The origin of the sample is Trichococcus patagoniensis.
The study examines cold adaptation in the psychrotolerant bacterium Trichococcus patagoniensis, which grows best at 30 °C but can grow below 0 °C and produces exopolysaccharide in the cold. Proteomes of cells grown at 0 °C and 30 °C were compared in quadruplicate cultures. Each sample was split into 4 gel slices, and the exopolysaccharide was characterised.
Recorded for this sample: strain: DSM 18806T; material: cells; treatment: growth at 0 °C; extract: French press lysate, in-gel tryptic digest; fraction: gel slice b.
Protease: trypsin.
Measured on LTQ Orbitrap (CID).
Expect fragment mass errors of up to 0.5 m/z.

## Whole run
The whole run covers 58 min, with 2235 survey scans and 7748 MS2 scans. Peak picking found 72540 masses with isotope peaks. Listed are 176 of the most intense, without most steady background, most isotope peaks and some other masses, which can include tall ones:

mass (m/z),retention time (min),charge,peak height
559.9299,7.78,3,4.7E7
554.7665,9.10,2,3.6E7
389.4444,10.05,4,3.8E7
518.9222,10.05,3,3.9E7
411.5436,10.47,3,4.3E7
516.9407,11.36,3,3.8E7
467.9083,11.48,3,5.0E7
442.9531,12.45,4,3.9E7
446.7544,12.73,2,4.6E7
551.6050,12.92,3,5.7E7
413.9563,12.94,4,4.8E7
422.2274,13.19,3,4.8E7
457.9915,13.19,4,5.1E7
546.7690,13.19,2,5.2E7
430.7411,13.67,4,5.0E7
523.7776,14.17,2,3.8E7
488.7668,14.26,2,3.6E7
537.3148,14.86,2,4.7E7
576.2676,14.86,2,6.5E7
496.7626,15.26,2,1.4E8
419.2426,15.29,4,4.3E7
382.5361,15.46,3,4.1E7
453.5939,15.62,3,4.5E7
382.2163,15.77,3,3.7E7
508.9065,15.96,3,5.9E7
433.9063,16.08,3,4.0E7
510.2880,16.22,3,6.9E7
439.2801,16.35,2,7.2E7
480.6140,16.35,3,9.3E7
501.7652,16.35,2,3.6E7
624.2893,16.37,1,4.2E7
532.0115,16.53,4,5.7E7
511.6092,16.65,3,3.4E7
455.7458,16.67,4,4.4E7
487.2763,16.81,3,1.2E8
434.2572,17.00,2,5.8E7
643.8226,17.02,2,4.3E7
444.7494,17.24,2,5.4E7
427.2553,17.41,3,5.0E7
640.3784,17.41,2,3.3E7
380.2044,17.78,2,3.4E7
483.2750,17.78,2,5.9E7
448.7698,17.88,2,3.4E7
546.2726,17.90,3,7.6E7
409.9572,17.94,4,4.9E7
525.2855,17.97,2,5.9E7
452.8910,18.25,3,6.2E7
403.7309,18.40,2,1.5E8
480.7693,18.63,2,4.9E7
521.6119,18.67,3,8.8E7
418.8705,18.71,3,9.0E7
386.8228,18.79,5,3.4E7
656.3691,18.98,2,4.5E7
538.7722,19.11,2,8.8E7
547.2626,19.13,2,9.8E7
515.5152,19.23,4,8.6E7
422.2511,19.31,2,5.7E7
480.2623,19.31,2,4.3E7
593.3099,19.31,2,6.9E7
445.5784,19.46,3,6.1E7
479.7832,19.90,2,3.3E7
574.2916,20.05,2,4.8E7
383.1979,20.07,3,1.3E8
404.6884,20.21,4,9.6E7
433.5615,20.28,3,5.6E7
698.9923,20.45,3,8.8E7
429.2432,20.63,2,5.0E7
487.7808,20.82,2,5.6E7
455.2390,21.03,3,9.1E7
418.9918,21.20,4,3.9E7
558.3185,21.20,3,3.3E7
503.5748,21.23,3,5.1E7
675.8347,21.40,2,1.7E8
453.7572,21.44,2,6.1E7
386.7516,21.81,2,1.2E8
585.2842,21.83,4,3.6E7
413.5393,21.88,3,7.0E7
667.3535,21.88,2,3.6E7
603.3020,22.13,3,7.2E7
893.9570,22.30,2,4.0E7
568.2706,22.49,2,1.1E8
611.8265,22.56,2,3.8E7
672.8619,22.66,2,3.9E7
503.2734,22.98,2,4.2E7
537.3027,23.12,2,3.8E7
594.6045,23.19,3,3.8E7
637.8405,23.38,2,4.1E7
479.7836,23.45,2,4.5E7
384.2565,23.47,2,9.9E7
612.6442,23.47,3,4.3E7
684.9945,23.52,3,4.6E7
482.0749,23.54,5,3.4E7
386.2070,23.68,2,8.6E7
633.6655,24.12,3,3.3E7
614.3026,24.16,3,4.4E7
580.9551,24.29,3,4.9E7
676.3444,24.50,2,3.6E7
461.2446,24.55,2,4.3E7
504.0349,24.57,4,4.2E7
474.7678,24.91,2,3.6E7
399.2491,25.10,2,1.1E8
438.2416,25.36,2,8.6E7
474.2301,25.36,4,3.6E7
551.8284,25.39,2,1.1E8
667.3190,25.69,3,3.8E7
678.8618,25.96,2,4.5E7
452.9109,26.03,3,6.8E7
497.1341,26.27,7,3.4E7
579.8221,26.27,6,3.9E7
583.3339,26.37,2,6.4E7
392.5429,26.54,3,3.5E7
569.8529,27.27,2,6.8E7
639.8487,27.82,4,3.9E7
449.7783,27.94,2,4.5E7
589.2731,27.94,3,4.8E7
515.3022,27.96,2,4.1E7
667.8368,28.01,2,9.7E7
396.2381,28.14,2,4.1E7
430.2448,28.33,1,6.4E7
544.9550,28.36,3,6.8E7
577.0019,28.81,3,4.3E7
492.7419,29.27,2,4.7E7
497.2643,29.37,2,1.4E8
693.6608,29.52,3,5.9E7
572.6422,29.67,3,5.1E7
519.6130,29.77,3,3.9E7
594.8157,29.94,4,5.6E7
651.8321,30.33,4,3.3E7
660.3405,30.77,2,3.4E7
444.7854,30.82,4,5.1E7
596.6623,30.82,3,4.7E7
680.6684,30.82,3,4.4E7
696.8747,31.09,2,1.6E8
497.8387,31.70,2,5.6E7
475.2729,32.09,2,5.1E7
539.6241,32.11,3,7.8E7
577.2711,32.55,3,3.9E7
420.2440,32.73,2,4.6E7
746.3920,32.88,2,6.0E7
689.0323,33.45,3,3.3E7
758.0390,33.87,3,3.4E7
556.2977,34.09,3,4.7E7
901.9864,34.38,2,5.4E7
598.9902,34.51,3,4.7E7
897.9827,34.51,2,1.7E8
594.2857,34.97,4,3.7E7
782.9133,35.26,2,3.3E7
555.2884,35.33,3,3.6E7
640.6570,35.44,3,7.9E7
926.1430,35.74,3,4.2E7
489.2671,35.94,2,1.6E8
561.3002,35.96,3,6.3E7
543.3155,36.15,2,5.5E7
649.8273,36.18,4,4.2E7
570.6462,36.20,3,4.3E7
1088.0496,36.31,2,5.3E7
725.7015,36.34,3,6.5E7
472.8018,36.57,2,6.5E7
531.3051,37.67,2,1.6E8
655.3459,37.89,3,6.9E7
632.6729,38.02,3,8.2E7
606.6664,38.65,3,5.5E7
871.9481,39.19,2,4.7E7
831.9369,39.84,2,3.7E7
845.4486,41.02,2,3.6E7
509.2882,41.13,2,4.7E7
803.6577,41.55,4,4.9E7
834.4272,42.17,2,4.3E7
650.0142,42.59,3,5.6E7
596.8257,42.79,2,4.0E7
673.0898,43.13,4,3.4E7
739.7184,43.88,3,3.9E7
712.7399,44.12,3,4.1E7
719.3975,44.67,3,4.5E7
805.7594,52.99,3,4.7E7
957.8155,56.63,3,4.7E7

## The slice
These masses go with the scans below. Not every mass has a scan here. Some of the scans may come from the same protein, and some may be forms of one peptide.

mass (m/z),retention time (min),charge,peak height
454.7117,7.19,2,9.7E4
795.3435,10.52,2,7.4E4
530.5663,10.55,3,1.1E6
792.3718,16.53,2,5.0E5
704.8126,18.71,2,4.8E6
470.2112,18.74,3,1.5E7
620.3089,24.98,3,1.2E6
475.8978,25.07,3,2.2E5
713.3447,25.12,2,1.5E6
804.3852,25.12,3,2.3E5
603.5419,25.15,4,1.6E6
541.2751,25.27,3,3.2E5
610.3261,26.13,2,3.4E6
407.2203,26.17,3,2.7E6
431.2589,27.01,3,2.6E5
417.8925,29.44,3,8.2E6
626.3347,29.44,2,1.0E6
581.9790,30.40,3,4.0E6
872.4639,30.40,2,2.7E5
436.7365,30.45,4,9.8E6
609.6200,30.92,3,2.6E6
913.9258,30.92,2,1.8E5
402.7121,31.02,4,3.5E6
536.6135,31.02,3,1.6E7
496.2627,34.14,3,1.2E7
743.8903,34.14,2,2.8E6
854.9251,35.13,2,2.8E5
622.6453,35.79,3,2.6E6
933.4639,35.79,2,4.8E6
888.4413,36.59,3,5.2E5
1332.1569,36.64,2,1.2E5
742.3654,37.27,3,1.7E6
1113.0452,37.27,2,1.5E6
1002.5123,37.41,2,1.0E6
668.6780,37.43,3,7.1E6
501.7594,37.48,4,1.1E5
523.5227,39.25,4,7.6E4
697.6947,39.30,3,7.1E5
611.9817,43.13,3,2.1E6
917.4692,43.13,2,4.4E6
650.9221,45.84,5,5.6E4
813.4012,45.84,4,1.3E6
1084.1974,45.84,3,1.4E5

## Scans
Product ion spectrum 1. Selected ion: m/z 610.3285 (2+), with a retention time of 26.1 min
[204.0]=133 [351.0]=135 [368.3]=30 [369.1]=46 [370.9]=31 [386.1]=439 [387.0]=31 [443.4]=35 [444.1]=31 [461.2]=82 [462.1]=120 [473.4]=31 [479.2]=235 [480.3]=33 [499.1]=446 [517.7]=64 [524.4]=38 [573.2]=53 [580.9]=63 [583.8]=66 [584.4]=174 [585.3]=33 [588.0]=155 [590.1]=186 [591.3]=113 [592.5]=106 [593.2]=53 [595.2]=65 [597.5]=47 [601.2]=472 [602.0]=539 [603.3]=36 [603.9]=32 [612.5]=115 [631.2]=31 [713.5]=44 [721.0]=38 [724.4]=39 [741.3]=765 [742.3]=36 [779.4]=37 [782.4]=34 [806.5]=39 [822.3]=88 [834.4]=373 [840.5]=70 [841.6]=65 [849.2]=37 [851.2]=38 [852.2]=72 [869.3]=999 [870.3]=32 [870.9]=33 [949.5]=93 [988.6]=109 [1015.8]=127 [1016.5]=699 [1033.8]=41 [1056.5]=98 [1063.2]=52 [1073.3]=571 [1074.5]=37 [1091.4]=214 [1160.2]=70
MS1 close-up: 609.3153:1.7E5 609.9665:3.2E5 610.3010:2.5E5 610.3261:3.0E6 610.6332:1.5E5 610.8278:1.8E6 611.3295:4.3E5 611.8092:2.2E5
Peak labels: 204.0 is y2, 351.0 is y3, 369.1 is b3-NH3, 386.1 is b3, 387.0 is b3 isotope, 461.2 is y4-H2O, 462.1 is y4-NH3, 479.2 is y4, 480.3 is y4 isotope, 499.1 is b4, 590.1 is y5-H2O, 595.2 is b5-NH3, 601.2 is precursor-H2O++, 724.4 is b6-NH3, 741.3 is b6, 742.3 is b6 isotope, 834.4 is y7, 852.2 is b7-NH3, 869.3 is b7, 870.3 is b7 isotope, 949.5 is y8, 1016.5 is b8, 1056.5 is b9-NH3, 1073.3 is b9, 1074.5 is b9 isotope
Likeliest peptide: RNDLIEQFGK
Match confidence: near certain, 99%
Other possibilities: none in contention

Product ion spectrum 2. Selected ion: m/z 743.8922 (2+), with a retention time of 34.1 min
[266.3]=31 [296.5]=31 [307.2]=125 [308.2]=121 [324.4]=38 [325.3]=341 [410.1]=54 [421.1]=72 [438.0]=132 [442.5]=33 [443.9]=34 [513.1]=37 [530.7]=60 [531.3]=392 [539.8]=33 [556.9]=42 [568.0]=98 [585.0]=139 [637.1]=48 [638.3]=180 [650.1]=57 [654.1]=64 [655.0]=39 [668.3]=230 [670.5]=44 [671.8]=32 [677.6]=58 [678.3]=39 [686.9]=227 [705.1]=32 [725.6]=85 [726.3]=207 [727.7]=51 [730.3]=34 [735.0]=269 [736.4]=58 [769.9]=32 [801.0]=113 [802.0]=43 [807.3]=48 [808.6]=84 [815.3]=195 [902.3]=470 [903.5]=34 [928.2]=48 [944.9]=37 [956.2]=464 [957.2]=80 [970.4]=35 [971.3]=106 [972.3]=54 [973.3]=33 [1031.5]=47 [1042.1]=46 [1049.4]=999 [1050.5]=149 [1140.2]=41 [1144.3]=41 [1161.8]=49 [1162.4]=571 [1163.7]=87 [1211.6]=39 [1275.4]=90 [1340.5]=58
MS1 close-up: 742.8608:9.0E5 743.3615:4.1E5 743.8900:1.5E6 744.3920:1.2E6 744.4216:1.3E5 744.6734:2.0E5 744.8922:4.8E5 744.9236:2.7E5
Peak labels: 307.2 is b3-H2O, 325.3 is b3, 410.1 is a4, 421.1 is b4-NH3, 438.0 is b4, 513.1 is y5-H2O, 531.3 is y5, 568.0 is b5-NH3, 585.0 is b5, 638.3 is y11++, 650.1 is y6-H2O, 668.3 is y6, 686.9 is y12++, 735.0 is precursor-H2O++, 815.3 is y7, 902.3 is y8, 903.5 is y8 isotope, 956.2 is b8, 957.2 is b8 isotope, 1031.5 is y9-H2O, 1049.4 is y9, 1050.5 is y9 isotope, 1144.3 is y10-H2O, 1162.4 is y10, 1211.6 is b11, 1275.4 is y11, 1340.5 is b12
Likeliest peptide: NPIIFSFHPSAEK
Match confidence: near certain, 99%
Other possibilities: none in contention

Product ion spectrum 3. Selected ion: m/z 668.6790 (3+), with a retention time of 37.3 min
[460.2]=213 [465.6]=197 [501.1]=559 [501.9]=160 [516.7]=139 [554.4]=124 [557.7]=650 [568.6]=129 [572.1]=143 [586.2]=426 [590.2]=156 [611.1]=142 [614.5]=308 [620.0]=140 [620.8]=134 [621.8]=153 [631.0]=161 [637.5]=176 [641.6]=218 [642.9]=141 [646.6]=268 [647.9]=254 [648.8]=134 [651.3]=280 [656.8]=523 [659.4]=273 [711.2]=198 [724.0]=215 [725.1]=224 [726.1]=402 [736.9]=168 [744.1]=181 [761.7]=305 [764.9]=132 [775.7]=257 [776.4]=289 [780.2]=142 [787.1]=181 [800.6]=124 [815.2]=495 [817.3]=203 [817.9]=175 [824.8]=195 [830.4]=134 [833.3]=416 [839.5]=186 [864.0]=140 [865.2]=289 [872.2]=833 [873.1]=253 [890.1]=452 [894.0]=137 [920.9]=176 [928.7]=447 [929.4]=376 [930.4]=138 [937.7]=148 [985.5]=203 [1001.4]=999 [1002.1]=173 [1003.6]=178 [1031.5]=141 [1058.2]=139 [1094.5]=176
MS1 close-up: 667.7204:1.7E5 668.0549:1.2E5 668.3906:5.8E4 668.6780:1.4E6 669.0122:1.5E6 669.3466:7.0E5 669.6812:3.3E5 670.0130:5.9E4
Peak labels: 465.6 is b8++, 501.1 is b9++, 557.7 is b10++, 586.2 is b11++, 614.5 is b12++, 776.4 is y8, 817.3 is b7, 833.3 is y9, 890.1 is y10, 894.0 is b18++, 929.4 is b19++, 1001.4 is b9
Likeliest peptide: DFKPDTIIAIGGGSPMDAAK
Match confidence: near certain, 99%
Other possibilities: none in contention

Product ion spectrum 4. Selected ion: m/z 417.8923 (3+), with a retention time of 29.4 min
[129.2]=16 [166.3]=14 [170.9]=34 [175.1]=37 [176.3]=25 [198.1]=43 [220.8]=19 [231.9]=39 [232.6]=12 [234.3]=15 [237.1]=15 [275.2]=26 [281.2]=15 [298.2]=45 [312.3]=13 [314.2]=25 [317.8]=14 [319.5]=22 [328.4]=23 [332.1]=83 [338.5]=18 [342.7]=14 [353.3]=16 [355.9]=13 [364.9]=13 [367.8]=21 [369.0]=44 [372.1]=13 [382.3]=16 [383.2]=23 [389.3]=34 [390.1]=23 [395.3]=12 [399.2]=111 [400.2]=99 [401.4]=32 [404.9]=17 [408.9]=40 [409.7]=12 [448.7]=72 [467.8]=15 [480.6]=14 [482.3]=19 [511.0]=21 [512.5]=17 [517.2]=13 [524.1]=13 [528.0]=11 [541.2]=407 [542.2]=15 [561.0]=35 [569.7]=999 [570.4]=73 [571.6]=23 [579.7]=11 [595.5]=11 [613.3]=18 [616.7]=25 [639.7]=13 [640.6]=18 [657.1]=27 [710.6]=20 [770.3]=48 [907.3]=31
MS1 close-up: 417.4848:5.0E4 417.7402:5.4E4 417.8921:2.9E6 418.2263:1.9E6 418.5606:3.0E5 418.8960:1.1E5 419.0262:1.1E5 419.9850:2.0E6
Peak labels: 170.9 is b2, 175.1 is y1, 231.9 is y2, 298.2 is y5++, 369.0 is y3, 448.7 is y7++, 541.2 is y9++, 569.7 is y10++, 657.1 is b6, 770.3 is b7
Likeliest peptide: IGGQWDLIHGR
Match confidence: near certain, 99%
Other possibilities: none in contention

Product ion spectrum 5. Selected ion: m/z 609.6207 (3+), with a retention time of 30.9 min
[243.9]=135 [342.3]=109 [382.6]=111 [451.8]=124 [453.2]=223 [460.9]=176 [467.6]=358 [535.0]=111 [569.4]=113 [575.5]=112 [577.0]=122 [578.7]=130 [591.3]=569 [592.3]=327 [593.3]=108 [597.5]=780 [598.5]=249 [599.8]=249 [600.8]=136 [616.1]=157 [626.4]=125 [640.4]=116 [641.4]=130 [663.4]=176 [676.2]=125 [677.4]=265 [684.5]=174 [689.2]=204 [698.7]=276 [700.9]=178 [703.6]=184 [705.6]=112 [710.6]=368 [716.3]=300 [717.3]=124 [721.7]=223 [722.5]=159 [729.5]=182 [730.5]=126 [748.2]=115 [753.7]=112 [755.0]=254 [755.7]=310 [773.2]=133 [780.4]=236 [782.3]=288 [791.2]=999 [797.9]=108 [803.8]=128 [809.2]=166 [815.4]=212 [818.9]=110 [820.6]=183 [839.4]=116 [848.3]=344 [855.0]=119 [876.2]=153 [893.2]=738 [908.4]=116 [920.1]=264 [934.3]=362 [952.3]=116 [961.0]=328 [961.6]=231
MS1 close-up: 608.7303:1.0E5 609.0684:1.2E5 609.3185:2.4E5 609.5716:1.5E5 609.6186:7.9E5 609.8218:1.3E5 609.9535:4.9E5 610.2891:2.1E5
Peak labels: 382.6 is b6++, 467.6 is b8++, 640.4 is b11++, 677.4 is y5, 791.2 is y13++, 848.3 is y14++, 893.2 is y7, 934.3 is b8
Likeliest peptide: MNFKDQGITDEMLER
Match confidence: near certain, 98%
Other possibilities: none in contention

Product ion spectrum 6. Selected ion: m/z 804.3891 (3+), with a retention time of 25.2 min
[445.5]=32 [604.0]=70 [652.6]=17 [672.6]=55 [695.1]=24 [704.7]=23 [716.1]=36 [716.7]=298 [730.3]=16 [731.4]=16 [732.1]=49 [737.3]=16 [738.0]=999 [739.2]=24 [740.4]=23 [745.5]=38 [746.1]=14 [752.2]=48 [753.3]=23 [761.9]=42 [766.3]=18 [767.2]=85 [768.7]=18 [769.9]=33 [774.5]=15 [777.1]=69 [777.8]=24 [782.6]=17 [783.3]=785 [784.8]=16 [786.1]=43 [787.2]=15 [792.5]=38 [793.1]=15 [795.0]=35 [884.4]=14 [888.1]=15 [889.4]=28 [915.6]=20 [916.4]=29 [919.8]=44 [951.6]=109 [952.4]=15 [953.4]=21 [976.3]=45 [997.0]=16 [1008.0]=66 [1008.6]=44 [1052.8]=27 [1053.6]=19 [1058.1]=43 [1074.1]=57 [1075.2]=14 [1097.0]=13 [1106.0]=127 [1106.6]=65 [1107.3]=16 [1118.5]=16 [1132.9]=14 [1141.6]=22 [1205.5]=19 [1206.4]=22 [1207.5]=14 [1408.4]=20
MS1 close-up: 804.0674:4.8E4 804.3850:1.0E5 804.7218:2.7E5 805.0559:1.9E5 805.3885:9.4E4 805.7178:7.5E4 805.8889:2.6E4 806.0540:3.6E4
Peak labels: 704.7 is y12++, 738.0 is y19+++, 761.9 is b14++, 889.4 is y7, 951.6 is y16++, 1008.0 is y17++, 1106.0 is y19++, 1206.4 is y10, 1207.5 is y10 isotope
Likeliest peptide: LSPVLAM(ox)M(ox)KSDSTEHGFQLC(cam)K
Match confidence: very likely, 90%
Other possibilities: none in contention

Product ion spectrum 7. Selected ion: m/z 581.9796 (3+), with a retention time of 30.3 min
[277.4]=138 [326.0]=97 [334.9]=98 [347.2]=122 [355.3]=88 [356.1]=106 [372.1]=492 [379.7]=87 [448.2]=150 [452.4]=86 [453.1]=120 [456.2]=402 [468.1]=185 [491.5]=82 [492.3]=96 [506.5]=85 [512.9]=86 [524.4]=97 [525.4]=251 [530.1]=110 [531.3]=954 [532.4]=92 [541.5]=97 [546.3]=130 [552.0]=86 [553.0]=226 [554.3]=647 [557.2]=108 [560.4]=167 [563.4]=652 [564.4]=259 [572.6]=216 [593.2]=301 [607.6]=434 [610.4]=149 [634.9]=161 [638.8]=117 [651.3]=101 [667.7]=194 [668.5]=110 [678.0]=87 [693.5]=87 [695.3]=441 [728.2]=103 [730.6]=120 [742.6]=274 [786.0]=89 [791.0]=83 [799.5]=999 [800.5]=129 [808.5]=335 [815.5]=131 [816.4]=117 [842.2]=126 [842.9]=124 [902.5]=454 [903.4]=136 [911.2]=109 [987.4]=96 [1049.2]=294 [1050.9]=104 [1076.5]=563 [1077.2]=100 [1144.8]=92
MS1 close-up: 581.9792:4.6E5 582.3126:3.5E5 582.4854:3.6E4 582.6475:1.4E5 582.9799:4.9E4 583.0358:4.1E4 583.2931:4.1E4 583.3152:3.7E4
Relative to scan 2, this peptide measures about 257.15 Da heavier. Shared peaks include that scan's y5, y7 and y8. Moved by the same mass: scan 2's b4 to 695.3 (b6 here), b5 to 842.2 (b7 here).
Peak labels: 347.2 is y3, 372.1 is b3, 456.2 is b8-H2O++, 525.4 is y9++, 531.3 is y5, 532.4 is y5 isotope, 607.6 is b10++, 651.3 is y6-NH3, 695.3 is b6, 799.5 is b14++, 815.5 is y7, 842.2 is b7, 902.5 is y8, 903.4 is y8 isotope, 1076.5 is b9
Likeliest peptide: TRNPIIFSFHPSAEK
Match confidence: near certain, 99%
Other possibilities: none in contention

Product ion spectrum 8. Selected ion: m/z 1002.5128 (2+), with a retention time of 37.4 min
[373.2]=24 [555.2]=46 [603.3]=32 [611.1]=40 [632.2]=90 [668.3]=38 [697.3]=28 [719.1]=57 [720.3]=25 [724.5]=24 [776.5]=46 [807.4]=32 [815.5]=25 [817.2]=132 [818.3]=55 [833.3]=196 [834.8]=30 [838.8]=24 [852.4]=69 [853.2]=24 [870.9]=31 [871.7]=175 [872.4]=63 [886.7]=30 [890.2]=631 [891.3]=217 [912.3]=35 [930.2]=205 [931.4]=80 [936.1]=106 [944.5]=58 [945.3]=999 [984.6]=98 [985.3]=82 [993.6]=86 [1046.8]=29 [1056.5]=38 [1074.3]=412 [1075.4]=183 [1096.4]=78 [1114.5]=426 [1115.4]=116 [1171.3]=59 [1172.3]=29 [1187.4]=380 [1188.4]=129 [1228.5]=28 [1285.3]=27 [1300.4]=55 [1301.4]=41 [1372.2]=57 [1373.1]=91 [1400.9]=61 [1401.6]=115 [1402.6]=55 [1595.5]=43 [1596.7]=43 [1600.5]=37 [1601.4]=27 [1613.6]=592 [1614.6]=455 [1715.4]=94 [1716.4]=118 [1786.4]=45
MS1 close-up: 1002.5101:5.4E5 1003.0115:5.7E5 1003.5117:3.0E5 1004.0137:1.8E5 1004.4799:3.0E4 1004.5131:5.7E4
The same neutral mass as scan 3, in a different charge state and at about the same time. Recurring here: that scan's b7, y9 and y10.
Peak labels: 373.2 is b3-H2O, 603.3 is b5, 632.2 is y6, 719.1 is y7, 720.3 is y7 isotope, 807.4 is y17++, 817.2 is b7, 818.3 is b7 isotope, 833.3 is y9, 871.7 is y18++, 872.4 is y10-H2O, 890.2 is y10, 891.3 is y10 isotope, 912.3 is b8-H2O, 930.2 is b8, 931.4 is b8 isotope, 936.1 is y19-H2O++, 945.3 is y19++, 985.3 is y11-H2O, 993.6 is precursor-H2O++, 1056.5 is y12-H2O, 1074.3 is y12, 1075.4 is y12 isotope, 1096.4 is b10-H2O, 1114.5 is b10, 1115.4 is b10 isotope, 1171.3 is b11, 1172.3 is b11 isotope, 1187.4 is y13, 1188.4 is y13 isotope, 1228.5 is b12, 1285.3 is b13, 1300.4 is y14, 1301.4 is y14 isotope, 1401.6 is y15, 1402.6 is y15 isotope, 1595.5 is y17-H2O, 1600.5 is b16, 1601.4 is b16 isotope, 1613.6 is y17, 1614.6 is y17 isotope, 1715.4 is b17, 1716.4 is b17 isotope
Likeliest peptide: DFKPDTIIAIGGGSPMDAAK
Match confidence: near certain, 99%
Other possibilities: none in contention

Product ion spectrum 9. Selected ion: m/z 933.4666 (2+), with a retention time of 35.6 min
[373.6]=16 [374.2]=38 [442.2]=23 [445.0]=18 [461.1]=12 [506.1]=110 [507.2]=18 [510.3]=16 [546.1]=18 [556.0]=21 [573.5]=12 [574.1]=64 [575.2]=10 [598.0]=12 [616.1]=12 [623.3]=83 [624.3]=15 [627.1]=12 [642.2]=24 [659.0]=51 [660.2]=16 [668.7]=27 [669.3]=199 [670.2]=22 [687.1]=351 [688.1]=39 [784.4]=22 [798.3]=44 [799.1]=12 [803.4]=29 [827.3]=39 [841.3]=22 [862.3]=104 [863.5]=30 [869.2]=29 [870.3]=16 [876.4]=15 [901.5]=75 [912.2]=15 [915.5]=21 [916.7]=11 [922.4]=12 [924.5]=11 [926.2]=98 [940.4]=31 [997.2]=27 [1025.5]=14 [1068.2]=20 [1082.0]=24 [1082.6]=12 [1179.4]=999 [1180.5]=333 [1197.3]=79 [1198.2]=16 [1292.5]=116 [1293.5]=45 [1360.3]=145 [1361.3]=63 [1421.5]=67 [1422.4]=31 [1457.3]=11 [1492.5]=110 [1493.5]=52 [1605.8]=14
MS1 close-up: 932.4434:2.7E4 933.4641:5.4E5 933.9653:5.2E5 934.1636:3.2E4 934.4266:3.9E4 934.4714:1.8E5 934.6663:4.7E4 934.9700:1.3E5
Peak labels: 374.2 is b3, 506.1 is y4, 507.2 is y4 isotope, 556.0 is b5-H2O, 574.1 is b5, 575.2 is b5 isotope, 669.3 is y5 or b6-H2O, 687.1 is b6, 688.1 is b6 isotope, 784.4 is b7, 798.3 is y6, 799.1 is y6 isotope, 803.4 is y15++, 841.3 is b8, 869.2 is y7, 870.3 is y7 isotope, 926.2 is y8, 940.4 is b9, 997.2 is b10, 1179.4 is y11, 1180.5 is y11 isotope, 1197.3 is b12, 1198.2 is b12 isotope, 1292.5 is y12, 1293.5 is y12 isotope, 1360.3 is b13, 1361.3 is b13 isotope, 1421.5 is y13, 1422.4 is y13 isotope, 1492.5 is y14, 1493.5 is y14 isotope
Likeliest peptide: M(ox)LIAELPGVGAEYPM(ox)SR
Match confidence: near certain, 99%
Other possibilities: none in contention

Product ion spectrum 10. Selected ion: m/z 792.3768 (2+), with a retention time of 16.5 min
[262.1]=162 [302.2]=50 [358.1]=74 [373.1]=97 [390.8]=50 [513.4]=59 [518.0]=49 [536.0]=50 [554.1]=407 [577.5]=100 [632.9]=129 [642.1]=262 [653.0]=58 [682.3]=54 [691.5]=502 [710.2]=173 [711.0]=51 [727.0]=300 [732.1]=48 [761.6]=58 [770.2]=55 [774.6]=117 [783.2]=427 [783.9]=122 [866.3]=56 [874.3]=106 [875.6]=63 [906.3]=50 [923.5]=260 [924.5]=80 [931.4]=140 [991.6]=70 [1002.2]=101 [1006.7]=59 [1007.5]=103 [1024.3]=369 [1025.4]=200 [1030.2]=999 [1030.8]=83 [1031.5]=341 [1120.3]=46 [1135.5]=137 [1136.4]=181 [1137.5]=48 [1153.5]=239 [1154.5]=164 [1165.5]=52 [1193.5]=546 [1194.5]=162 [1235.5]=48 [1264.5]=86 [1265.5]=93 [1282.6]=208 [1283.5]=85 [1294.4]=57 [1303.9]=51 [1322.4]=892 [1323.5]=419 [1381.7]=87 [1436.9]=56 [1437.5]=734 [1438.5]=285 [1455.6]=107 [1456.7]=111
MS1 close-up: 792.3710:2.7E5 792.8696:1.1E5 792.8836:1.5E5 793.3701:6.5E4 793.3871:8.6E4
Peak labels: 262.1 is y2, 302.2 is b3, 373.1 is y3-H2O, 536.0 is y4-H2O, 554.1 is y4, 577.5 is y10++, 632.9 is y11-H2O++, 642.1 is y11++, 682.3 is y12-H2O++, 691.5 is y12++, 710.2 is y6, 711.0 is y6 isotope, 727.0 is y13++, 783.2 is precursor-H2O++, 866.3 is y7, 874.3 is b8, 906.3 is y8-NH3, 923.5 is y8, 924.5 is y8 isotope, 931.4 is b9, 1007.5 is y9-NH3, 1024.3 is y9, 1025.4 is y9 isotope, 1030.2 is b10, 1135.5 is y10-H2O, 1136.4 is y10-NH3, 1137.5 is y10-NH3 isotope, 1153.5 is y10, 1154.5 is y10 isotope, 1165.5 is a11, 1193.5 is b11, 1194.5 is b11 isotope, 1264.5 is y11-H2O, 1265.5 is y11-NH3, 1282.6 is y11, 1283.5 is y11 isotope, 1322.4 is b12, 1323.5 is b12 isotope, 1381.7 is y12, 1437.5 is b13, 1438.5 is b13 isotope
Likeliest peptide: MAVEETGRGVYEDK
Match confidence: near certain, 99%
Other possibilities: none in contention

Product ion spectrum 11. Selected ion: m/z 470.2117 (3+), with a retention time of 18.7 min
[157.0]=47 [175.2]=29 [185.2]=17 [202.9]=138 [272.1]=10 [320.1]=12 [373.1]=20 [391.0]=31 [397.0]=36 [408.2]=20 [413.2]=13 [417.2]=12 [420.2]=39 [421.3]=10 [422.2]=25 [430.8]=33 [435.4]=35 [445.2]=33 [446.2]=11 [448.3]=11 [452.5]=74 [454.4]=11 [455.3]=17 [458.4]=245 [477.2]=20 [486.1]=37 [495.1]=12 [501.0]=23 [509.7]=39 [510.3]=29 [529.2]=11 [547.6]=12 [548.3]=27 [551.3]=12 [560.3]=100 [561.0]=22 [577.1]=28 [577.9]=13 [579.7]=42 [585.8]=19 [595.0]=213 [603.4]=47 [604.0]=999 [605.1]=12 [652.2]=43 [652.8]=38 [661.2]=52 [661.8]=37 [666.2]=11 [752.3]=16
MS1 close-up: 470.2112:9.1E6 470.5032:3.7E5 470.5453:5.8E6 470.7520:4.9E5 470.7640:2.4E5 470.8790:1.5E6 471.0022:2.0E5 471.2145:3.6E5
Peak labels: 202.9 is b2, 373.1 is b4-H2O, 391.0 is b4, 420.2 is y3, 421.3 is y3 isotope, 445.2 is y7++, 509.7 is y8++, 548.3 is y4, 560.3 is y9++, 595.0 is y10-H2O++, 604.0 is y10++, 661.2 is y11++
Likeliest peptide: SDSTEHGFQLC(cam)K
Match confidence: near certain, 99%
Other possibilities: none in contention

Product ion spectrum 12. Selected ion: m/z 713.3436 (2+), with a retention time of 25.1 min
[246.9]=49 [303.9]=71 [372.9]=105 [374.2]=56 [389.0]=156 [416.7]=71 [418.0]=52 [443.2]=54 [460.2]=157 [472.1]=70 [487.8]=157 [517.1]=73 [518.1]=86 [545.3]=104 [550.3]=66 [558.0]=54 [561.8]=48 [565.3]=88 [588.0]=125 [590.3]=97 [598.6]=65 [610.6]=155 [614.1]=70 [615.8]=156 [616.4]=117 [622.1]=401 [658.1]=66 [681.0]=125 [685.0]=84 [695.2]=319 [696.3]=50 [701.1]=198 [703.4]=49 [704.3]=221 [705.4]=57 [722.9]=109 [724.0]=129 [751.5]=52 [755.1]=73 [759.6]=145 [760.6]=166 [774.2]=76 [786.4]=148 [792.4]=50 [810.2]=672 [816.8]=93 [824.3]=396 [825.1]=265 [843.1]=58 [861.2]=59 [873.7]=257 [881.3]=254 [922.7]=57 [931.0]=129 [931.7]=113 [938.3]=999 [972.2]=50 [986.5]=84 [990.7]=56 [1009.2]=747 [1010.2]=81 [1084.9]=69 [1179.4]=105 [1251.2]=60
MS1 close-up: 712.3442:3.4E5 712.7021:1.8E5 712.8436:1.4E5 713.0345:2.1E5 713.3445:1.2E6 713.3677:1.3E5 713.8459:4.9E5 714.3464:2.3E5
Peak labels: 246.9 is b2, 389.0 is a4, 418.0 is y3, 460.2 is a5, 517.1 is a6, 545.3 is b6, 561.8 is y11++, 565.3 is y4, 590.3 is y12++, 616.4 is b7, 622.1 is y5, 703.4 is b8, 704.3 is precursor-H2O++, 722.9 is y6, 786.4 is b9-H2O, 792.4 is y7-H2O, 810.2 is y7, 861.2 is b10, 881.3 is y8, 938.3 is y9, 1009.2 is y10, 1010.2 is y10 isotope, 1179.4 is y12
Likeliest peptide: VFGLAGASTGM(ox)NER
Match confidence: near certain, 99%
Other possibilities: none in contention

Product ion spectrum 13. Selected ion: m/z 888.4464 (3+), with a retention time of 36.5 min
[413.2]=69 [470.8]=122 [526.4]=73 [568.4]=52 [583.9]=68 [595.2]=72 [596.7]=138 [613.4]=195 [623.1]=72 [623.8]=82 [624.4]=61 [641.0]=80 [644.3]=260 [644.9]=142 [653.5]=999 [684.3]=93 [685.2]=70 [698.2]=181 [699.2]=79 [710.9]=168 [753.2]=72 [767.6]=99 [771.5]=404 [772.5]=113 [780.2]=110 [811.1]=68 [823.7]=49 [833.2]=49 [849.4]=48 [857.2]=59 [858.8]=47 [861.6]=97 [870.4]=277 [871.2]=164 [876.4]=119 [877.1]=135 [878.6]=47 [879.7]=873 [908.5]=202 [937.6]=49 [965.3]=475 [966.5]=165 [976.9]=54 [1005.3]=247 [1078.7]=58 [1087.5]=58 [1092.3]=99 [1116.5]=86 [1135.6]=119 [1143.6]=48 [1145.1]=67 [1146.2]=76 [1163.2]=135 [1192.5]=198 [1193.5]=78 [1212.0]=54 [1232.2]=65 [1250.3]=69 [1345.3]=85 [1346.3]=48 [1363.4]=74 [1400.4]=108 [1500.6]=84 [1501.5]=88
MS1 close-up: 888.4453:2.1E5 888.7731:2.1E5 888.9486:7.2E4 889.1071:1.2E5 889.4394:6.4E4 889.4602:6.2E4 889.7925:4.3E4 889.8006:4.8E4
Peak labels: 413.2 is y3, 526.4 is y4, 568.4 is y11++, 596.7 is y12++, 613.4 is y5, 644.3 is y13-H2O++, 653.5 is y13++, 684.3 is y6, 710.9 is y14++, 767.6 is y15++, 771.5 is y7, 772.5 is y7 isotope, 833.2 is y16++, 871.2 is b7, 878.6 is b16++, 908.5 is y8, 965.3 is y9, 966.5 is y9 isotope, 1078.7 is y10, 1135.6 is y11, 1192.5 is y12, 1193.5 is y12 isotope
Likeliest peptide: HGFQLC(cam)KQMLDLGGLGHSASLHTR
Match confidence: near certain, 99%
Other possibilities: none in contention

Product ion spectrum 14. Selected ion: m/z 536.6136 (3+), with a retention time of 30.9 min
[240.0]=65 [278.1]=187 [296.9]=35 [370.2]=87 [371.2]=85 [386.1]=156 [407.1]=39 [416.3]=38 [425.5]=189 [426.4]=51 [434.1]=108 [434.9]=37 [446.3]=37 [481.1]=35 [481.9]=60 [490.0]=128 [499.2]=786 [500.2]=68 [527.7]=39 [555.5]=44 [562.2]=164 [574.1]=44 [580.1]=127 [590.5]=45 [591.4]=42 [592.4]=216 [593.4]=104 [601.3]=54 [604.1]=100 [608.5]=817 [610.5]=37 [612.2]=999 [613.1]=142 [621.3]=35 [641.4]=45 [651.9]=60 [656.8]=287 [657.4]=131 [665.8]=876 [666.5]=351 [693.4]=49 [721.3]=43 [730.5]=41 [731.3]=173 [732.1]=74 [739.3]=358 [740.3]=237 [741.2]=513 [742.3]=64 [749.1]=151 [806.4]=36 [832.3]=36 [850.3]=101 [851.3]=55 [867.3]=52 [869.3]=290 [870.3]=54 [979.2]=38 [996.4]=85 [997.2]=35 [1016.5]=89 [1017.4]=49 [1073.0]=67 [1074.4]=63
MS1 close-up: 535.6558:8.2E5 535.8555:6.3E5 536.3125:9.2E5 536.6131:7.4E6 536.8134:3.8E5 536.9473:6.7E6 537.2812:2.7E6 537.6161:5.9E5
Relative to scan 1, this peptide measures about 388.18 Da heavier. Recurring here: scan 1's b3, b6, b7 and b8. Shifted by that mass: that scan's y3 to 739.3 (y6 here), y4 to 867.3 (y7 here).
Peak labels: 278.1 is y2, 370.2 is y6++, 386.1 is b3, 407.1 is y3, 434.1 is y7++, 481.1 is b4-H2O, 499.2 is b4 or y8++, 592.4 is y5 or b10-H2O++, 601.3 is b10++, 612.2 is b5 or y10++, 656.8 is b11-H2O++, 665.8 is b11++, 731.3 is b12++, 739.3 is y6, 741.2 is b6, 742.3 is b6 isotope, 850.3 is y7-NH3, 851.3 is y7-NH3 isotope, 867.3 is y7, 869.3 is b7, 870.3 is b7 isotope, 996.4 is y8, 997.2 is y8 isotope, 1016.5 is b8, 1017.4 is b8 isotope
Likeliest peptide: RNDLIEQFGKEMK
Match confidence: near certain, 99%
Other possibilities: none in contention

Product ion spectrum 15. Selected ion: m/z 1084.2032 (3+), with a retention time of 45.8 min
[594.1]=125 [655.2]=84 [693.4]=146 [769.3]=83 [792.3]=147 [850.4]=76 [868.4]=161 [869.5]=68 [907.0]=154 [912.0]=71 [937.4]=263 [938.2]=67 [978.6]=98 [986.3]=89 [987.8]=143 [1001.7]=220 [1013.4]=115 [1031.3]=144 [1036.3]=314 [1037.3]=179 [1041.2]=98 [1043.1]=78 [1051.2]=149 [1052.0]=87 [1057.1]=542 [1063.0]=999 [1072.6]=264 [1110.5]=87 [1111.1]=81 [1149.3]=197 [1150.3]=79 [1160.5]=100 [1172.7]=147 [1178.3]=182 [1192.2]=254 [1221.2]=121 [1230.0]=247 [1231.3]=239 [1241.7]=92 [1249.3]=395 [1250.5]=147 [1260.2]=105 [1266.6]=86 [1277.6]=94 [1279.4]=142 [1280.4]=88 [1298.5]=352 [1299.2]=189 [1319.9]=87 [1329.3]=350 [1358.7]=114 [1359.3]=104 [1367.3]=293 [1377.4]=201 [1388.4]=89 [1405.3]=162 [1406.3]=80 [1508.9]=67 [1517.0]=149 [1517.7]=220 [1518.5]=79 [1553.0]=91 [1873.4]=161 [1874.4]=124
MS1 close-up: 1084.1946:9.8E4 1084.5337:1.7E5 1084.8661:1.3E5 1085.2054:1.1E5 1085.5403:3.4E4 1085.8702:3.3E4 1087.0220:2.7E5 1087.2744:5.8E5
Peak labels: 594.1 is y5, 655.2 is b5, 693.4 is y6, 769.3 is b6, 792.3 is y7, 850.4 is b7-H2O, 868.4 is b7, 869.5 is b7 isotope, 907.0 is y8, 912.0 is y23+++, 937.4 is y16++, 987.8 is b16++, 1001.7 is y17++, 1031.3 is b8, 1036.3 is y9, 1037.3 is y9 isotope, 1041.2 is y26+++, 1051.2 is b17++, 1110.5 is y19++, 1149.3 is y10, 1150.3 is y10 isotope, 1172.7 is b19++, 1178.3 is b9, 1192.2 is y20++, 1230.0 is b20++, 1241.7 is y21++, 1249.3 is b10, 1250.5 is b10 isotope, 1277.6 is y11, 1279.4 is b21++, 1298.5 is y22++, 1329.3 is b22++, 1367.3 is y23++, 1377.4 is b11, 1388.4 is y12-NH3, 1405.3 is y12, 1406.3 is y12 isotope, 1517.0 is b25++
Likeliest peptide: EFQLHNVYFAKPEEIQQLEDVVM(ox)NDAK
Match confidence: near certain, 99%
Other possibilities: none in contention

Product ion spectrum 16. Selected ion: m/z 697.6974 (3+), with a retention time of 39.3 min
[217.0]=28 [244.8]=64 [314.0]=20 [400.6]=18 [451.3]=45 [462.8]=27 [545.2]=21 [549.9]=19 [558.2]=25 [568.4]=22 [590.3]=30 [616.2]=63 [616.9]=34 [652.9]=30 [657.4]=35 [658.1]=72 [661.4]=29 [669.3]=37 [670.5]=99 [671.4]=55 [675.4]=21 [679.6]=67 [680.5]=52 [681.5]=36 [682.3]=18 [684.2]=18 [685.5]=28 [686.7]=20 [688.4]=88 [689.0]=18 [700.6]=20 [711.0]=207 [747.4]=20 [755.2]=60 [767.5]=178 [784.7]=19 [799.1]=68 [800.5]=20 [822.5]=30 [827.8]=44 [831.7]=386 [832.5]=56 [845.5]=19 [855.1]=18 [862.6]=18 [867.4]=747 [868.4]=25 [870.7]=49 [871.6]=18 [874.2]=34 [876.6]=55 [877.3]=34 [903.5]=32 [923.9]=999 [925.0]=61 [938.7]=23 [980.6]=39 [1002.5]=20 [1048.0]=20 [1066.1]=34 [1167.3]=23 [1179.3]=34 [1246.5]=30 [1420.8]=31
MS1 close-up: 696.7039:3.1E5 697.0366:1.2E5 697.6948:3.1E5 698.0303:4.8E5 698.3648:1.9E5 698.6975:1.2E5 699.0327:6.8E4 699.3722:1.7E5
Peak labels: 462.8 is b9++, 558.2 is b5, 711.0 is y13++, 747.4 is y6, 767.5 is y14++, 831.7 is y15++, 867.4 is y16++, 923.9 is y17++, 980.6 is y18++, 1420.8 is y13
Likeliest peptide: MLIAELPGVGAEYPMSREK
Match confidence: near certain, 99%
Other possibilities: none in contention

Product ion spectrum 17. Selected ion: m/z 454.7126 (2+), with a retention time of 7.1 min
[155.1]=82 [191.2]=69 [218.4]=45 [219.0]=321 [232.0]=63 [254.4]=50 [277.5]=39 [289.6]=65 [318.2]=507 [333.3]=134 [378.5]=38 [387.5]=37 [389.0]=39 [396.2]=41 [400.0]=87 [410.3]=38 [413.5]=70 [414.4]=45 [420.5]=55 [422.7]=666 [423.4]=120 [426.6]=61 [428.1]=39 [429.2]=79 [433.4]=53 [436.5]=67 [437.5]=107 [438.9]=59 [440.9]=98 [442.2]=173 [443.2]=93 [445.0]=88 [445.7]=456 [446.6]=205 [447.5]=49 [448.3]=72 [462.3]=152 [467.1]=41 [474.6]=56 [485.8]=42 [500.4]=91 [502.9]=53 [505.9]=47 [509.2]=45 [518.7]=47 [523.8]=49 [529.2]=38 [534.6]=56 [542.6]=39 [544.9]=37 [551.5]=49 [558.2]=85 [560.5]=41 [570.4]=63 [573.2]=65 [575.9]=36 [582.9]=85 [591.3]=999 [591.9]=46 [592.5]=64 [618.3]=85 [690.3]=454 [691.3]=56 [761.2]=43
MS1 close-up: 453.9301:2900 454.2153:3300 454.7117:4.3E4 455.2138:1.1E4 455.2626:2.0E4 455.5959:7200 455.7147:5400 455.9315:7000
Peak labels: 191.2 is a2, 219.0 is b2, 318.2 is b3, 333.3 is y3, 429.2 is b4-H2O, 445.7 is precursor-H2O++, 462.3 is y4, 558.2 is b5-H2O, 591.3 is y5, 690.3 is y6, 691.3 is y6 isotope
Likeliest peptide: M(ox)AVEETGR
Match confidence: near certain, 99%
Other possibilities: none in contention

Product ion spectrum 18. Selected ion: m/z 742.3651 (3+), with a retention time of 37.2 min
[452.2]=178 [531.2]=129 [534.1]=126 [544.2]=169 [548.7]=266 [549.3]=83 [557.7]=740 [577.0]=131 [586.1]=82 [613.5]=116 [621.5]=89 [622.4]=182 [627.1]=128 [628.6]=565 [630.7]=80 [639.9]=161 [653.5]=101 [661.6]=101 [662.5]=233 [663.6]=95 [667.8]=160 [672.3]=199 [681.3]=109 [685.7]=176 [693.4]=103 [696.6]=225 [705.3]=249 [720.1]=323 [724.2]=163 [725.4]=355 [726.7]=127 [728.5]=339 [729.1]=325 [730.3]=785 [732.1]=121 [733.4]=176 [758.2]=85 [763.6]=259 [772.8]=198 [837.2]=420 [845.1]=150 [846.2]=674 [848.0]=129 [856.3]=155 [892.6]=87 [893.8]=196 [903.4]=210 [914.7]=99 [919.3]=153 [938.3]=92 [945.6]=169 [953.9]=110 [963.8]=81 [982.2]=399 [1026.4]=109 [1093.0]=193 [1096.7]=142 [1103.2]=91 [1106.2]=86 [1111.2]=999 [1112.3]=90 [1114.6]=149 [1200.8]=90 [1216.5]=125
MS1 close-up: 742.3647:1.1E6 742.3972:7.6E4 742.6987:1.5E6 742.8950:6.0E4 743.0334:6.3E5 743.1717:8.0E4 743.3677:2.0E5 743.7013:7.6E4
Peak labels: 452.2 is y8++, 534.1 is b5, 557.7 is y10++, 622.4 is y11++, 661.6 is b12++, 681.3 is b6, 705.3 is y6, 729.1 is y13++, 772.8 is y14++, 846.2 is y15++, 903.4 is y8, 919.3 is b17++, 938.3 is y17++, 982.2 is b9, 1111.2 is b10, 1112.3 is b10 isotope
Likeliest peptide: VSYAIFSDVEPNPTTDTVNR
Match confidence: very likely, 90%
Other possibilities: none in contention

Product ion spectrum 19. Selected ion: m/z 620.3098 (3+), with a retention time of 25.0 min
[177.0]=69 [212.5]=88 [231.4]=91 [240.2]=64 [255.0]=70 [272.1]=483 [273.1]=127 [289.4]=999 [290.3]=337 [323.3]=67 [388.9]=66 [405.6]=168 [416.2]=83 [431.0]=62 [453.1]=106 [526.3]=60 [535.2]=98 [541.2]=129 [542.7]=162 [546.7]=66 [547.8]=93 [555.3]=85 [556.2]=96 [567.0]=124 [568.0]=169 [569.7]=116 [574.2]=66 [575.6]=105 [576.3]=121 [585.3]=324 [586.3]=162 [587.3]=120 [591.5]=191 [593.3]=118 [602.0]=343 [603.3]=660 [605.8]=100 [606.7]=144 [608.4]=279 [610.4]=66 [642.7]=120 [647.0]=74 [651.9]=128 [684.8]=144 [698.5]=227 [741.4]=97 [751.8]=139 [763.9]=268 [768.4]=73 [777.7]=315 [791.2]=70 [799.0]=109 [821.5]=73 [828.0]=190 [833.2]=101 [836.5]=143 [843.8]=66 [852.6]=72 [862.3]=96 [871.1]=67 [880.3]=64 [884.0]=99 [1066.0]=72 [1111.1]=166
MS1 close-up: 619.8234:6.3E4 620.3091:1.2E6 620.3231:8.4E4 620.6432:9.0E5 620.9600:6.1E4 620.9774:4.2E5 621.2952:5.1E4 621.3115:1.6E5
Peak labels: none made
Likeliest peptide: unidentified

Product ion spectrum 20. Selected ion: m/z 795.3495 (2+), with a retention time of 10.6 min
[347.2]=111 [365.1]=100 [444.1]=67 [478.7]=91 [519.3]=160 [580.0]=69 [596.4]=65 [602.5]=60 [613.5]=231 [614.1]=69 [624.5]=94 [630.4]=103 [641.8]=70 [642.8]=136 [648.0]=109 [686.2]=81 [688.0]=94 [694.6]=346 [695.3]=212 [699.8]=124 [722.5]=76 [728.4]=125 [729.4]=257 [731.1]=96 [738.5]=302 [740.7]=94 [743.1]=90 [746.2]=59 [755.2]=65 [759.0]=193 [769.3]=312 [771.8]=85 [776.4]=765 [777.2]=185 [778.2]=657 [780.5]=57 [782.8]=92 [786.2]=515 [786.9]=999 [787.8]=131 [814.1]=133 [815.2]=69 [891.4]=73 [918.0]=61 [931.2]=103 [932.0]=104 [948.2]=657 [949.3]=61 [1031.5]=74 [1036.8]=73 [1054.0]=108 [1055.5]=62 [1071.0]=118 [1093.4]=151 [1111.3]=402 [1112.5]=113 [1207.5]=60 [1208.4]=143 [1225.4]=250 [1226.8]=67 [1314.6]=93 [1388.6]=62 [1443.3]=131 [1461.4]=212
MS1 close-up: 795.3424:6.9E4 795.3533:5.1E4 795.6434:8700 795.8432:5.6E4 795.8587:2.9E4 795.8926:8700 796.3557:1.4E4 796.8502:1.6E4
Peak labels: 365.1 is b3, 519.3 is y4, 613.5 is y10++, 614.1 is a5, 648.0 is y5, 694.6 is y11++, 738.5 is y12++, 776.4 is y6, 777.2 is y6 isotope, 786.2 is precursor-H2O++, 814.1 is b7, 815.2 is b7 isotope, 891.4 is y7, 931.2 is y8-NH3, 948.2 is y8, 949.3 is y8 isotope, 1071.0 is b9, 1093.4 is y9-H2O, 1111.3 is y9, 1112.5 is y9 isotope, 1207.5 is y10-H2O, 1208.4 is y10-NH3, 1225.4 is y10, 1314.6 is b11, 1388.6 is y11, 1443.3 is b12
Likeliest peptide: NSYNYGDQESREK
Match confidence: near certain, 99%
Other possibilities: none in contention

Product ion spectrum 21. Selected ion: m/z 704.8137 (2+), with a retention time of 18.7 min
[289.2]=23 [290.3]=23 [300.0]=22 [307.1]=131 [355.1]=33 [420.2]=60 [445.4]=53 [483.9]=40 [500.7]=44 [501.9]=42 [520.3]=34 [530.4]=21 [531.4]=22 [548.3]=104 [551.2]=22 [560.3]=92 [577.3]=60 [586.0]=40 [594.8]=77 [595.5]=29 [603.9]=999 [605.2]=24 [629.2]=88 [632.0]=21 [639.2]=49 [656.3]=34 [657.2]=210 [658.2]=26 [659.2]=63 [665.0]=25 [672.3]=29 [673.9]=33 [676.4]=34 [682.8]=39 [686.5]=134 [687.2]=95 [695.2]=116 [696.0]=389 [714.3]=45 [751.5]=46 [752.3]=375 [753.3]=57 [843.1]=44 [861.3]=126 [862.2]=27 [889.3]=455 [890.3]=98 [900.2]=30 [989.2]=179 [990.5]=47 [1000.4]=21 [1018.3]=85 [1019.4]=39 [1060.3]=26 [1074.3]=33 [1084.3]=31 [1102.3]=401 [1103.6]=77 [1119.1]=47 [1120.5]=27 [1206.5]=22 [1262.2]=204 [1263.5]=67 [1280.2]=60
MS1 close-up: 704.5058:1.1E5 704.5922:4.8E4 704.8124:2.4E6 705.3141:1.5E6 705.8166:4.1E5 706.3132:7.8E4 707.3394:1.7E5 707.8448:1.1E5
Same neutral mass as scan 11, in a different charge state and at about the same time. Recurring here: that scan's y3, y4, y9++ and y10++.
Peak labels: 307.1 is y2, 420.2 is y3, 548.3 is y4, 560.3 is y9++, 603.9 is y10++, 629.2 is a6, 639.2 is b6-H2O, 657.2 is b6, 658.2 is b6 isotope, 695.2 is y5, 696.0 is precursor-H2O++, 714.3 is b7, 752.3 is y6, 753.3 is y6 isotope, 843.1 is b8-H2O, 861.3 is b8, 862.2 is b8 isotope, 889.3 is y7, 890.3 is y7 isotope, 989.2 is b9, 1000.4 is y8-H2O, 1018.3 is y8, 1019.4 is y8 isotope, 1084.3 is b10-H2O, 1102.3 is b10, 1206.5 is y10, 1262.2 is b11
Likeliest peptide: SDSTEHGFQLC(cam)K
Match confidence: near certain, 99%
Other possibilities: none in contention

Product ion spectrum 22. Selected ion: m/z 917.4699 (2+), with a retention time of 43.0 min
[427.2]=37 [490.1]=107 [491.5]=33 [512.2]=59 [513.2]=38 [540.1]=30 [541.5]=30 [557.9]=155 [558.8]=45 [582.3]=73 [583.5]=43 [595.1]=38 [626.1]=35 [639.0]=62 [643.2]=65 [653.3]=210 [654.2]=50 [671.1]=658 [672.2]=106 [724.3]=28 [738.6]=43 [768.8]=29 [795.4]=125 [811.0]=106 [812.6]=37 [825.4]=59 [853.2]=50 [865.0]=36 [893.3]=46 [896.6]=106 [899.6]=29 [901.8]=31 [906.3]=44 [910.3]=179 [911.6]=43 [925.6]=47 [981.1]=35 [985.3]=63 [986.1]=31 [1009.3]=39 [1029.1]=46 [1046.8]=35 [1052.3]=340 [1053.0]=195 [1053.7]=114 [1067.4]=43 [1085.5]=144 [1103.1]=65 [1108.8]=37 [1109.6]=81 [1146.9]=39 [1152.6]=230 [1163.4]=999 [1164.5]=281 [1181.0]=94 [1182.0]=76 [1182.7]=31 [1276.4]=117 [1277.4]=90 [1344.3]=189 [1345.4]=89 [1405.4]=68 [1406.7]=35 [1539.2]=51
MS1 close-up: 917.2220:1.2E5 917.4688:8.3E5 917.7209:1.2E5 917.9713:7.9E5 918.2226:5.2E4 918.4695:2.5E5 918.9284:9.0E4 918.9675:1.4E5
Against scan 16, this peptide measures about 257.15 Da lighter. Shared peaks include scan 16's b5. Shifted by that mass, divided by the ion's charge: scan 16's y6 to 490.1 (y4 here), y13 to 1163.4 (y11 here), y13++ to 582.3 (y11++ here), y17++ to 795.4 (y15++ here).
Peak labels: 490.1 is y4, 540.1 is b5-H2O, 557.9 is b5, 558.8 is b5 isotope, 582.3 is y11++, 643.2 is a6, 653.3 is y5 or b6-H2O, 671.1 is b6, 672.2 is b6 isotope, 795.4 is y15++, 825.4 is b8, 853.2 is y7, 893.3 is y8-NH3, 906.3 is b9-H2O, 910.3 is y8, 1009.3 is y9, 1052.3 is b11, 1163.4 is y11, 1164.5 is y11 isotope, 1276.4 is y12, 1277.4 is y12 isotope, 1344.3 is b13, 1345.4 is b13 isotope, 1405.4 is y13
Likeliest peptide: MLIAELPGVGAEYPMSR
Match confidence: near certain, 99%
Other possibilities: none in contention

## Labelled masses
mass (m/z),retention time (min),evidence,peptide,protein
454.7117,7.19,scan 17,M(ox)AVEETGR,Aldehyde-alcohol dehydrogenase (A0A2T5I843)
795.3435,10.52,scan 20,NSYNYGDQESREK,Aldehyde-alcohol dehydrogenase (A0A2T5I843)
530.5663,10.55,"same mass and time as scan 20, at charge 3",NSYNYGDQESREK,Aldehyde-alcohol dehydrogenase (A0A2T5I843)
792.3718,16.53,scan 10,MAVEETGRGVYEDK,Aldehyde-alcohol dehydrogenase (A0A2T5I843)
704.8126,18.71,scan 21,SDSTEHGFQLC(cam)K,Aldehyde-alcohol dehydrogenase (A0A2T5I843)
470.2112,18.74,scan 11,SDSTEHGFQLC(cam)K,Aldehyde-alcohol dehydrogenase (A0A2T5I843)
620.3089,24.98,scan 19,unassigned,-
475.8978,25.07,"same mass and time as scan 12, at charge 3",VFGLAGASTGM(ox)NER,"NADPH-dependent 2,4-dienoyl-CoA reductase/sulfur reductase-like enzyme (A0A2T5IPG5)"
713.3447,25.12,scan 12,VFGLAGASTGM(ox)NER,"NADPH-dependent 2,4-dienoyl-CoA reductase/sulfur reductase-like enzyme (A0A2T5IPG5)"
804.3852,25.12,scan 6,LSPVLAM(ox)M(ox)KSDSTEHGFQLC(cam)K,Aldehyde-alcohol dehydrogenase (A0A2T5I843)
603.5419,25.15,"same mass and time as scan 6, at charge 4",LSPVLAM(ox)M(ox)KSDSTEHGFQLC(cam)K,Aldehyde-alcohol dehydrogenase (A0A2T5I843)
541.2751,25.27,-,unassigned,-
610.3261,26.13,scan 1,RNDLIEQFGK,Aldehyde-alcohol dehydrogenase (A0A2T5I843)
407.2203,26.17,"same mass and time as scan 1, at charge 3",RNDLIEQFGK,Aldehyde-alcohol dehydrogenase (A0A2T5I843)
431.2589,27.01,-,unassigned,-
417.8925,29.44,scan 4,IGGQWDLIHGR,Aldehyde-alcohol dehydrogenase (A0A2T5I843)
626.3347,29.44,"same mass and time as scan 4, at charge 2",IGGQWDLIHGR,Aldehyde-alcohol dehydrogenase (A0A2T5I843)
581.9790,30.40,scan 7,TRNPIIFSFHPSAEK,Aldehyde-alcohol dehydrogenase (A0A2T5I843)
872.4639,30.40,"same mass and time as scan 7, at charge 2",TRNPIIFSFHPSAEK,Aldehyde-alcohol dehydrogenase (A0A2T5I843)
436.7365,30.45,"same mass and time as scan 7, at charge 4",TRNPIIFSFHPSAEK,Aldehyde-alcohol dehydrogenase (A0A2T5I843)
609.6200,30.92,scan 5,MNFKDQGITDEMLER,Aldehyde-alcohol dehydrogenase (A0A2T5I843)
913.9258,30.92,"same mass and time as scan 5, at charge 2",MNFKDQGITDEMLER,Aldehyde-alcohol dehydrogenase (A0A2T5I843)
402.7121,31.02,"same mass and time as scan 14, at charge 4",RNDLIEQFGKEMK,Aldehyde-alcohol dehydrogenase (A0A2T5I843)
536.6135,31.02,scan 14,RNDLIEQFGKEMK,Aldehyde-alcohol dehydrogenase (A0A2T5I843)
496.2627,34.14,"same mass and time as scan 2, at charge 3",NPIIFSFHPSAEK,Aldehyde-alcohol dehydrogenase (A0A2T5I843)
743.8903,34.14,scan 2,NPIIFSFHPSAEK,Aldehyde-alcohol dehydrogenase (A0A2T5I843)
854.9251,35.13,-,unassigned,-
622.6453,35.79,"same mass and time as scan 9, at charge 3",M(ox)LIAELPGVGAEYPM(ox)SR,Aldehyde-alcohol dehydrogenase (A0A2T5I843)
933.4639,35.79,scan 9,M(ox)LIAELPGVGAEYPM(ox)SR,Aldehyde-alcohol dehydrogenase (A0A2T5I843)
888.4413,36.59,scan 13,HGFQLC(cam)KQMLDLGGLGHSASLHTR,Aldehyde-alcohol dehydrogenase (A0A2T5I843)
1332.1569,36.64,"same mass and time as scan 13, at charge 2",HGFQLC(cam)KQMLDLGGLGHSASLHTR,Aldehyde-alcohol dehydrogenase (A0A2T5I843)
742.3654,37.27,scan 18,VSYAIFSDVEPNPTTDTVNR,Aldehyde-alcohol dehydrogenase (A0A2T5I843)
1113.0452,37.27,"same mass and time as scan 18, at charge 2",VSYAIFSDVEPNPTTDTVNR,Aldehyde-alcohol dehydrogenase (A0A2T5I843)
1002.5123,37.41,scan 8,DFKPDTIIAIGGGSPMDAAK,Aldehyde-alcohol dehydrogenase (A0A2T5I843)
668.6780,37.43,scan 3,DFKPDTIIAIGGGSPMDAAK,Aldehyde-alcohol dehydrogenase (A0A2T5I843)
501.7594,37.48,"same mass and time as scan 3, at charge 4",DFKPDTIIAIGGGSPMDAAK,Aldehyde-alcohol dehydrogenase (A0A2T5I843)
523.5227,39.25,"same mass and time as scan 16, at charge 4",MLIAELPGVGAEYPMSREK,Aldehyde-alcohol dehydrogenase (A0A2T5I843)
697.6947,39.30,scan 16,MLIAELPGVGAEYPMSREK,Aldehyde-alcohol dehydrogenase (A0A2T5I843)
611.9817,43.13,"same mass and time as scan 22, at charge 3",MLIAELPGVGAEYPMSR,Aldehyde-alcohol dehydrogenase (A0A2T5I843)
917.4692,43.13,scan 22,MLIAELPGVGAEYPMSR,Aldehyde-alcohol dehydrogenase (A0A2T5I843)
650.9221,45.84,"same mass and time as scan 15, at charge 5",EFQLHNVYFAKPEEIQQLEDVVM(ox)NDAK,Aldehyde-alcohol dehydrogenase (A0A2T5I843)
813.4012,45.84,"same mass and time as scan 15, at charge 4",EFQLHNVYFAKPEEIQQLEDVVM(ox)NDAK,Aldehyde-alcohol dehydrogenase (A0A2T5I843)
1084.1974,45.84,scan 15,EFQLHNVYFAKPEEIQQLEDVVM(ox)NDAK,Aldehyde-alcohol dehydrogenase (A0A2T5I843)

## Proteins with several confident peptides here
- Scans 1, 2, 3, 4, 5, 6, 7, 8, 9, 10, 11, 13, 14, 15, 16, 17, 18, 20, 21 and 22: 17 peptides of Aldehyde-alcohol dehydrogenase (C8U37_1337, A0A2T5I843). These scans cover residues 64-77, 142-156, 277-303, 332-401, 517-536, 543-562, 696-708, 735-745 and 816-830 of its 867 residues.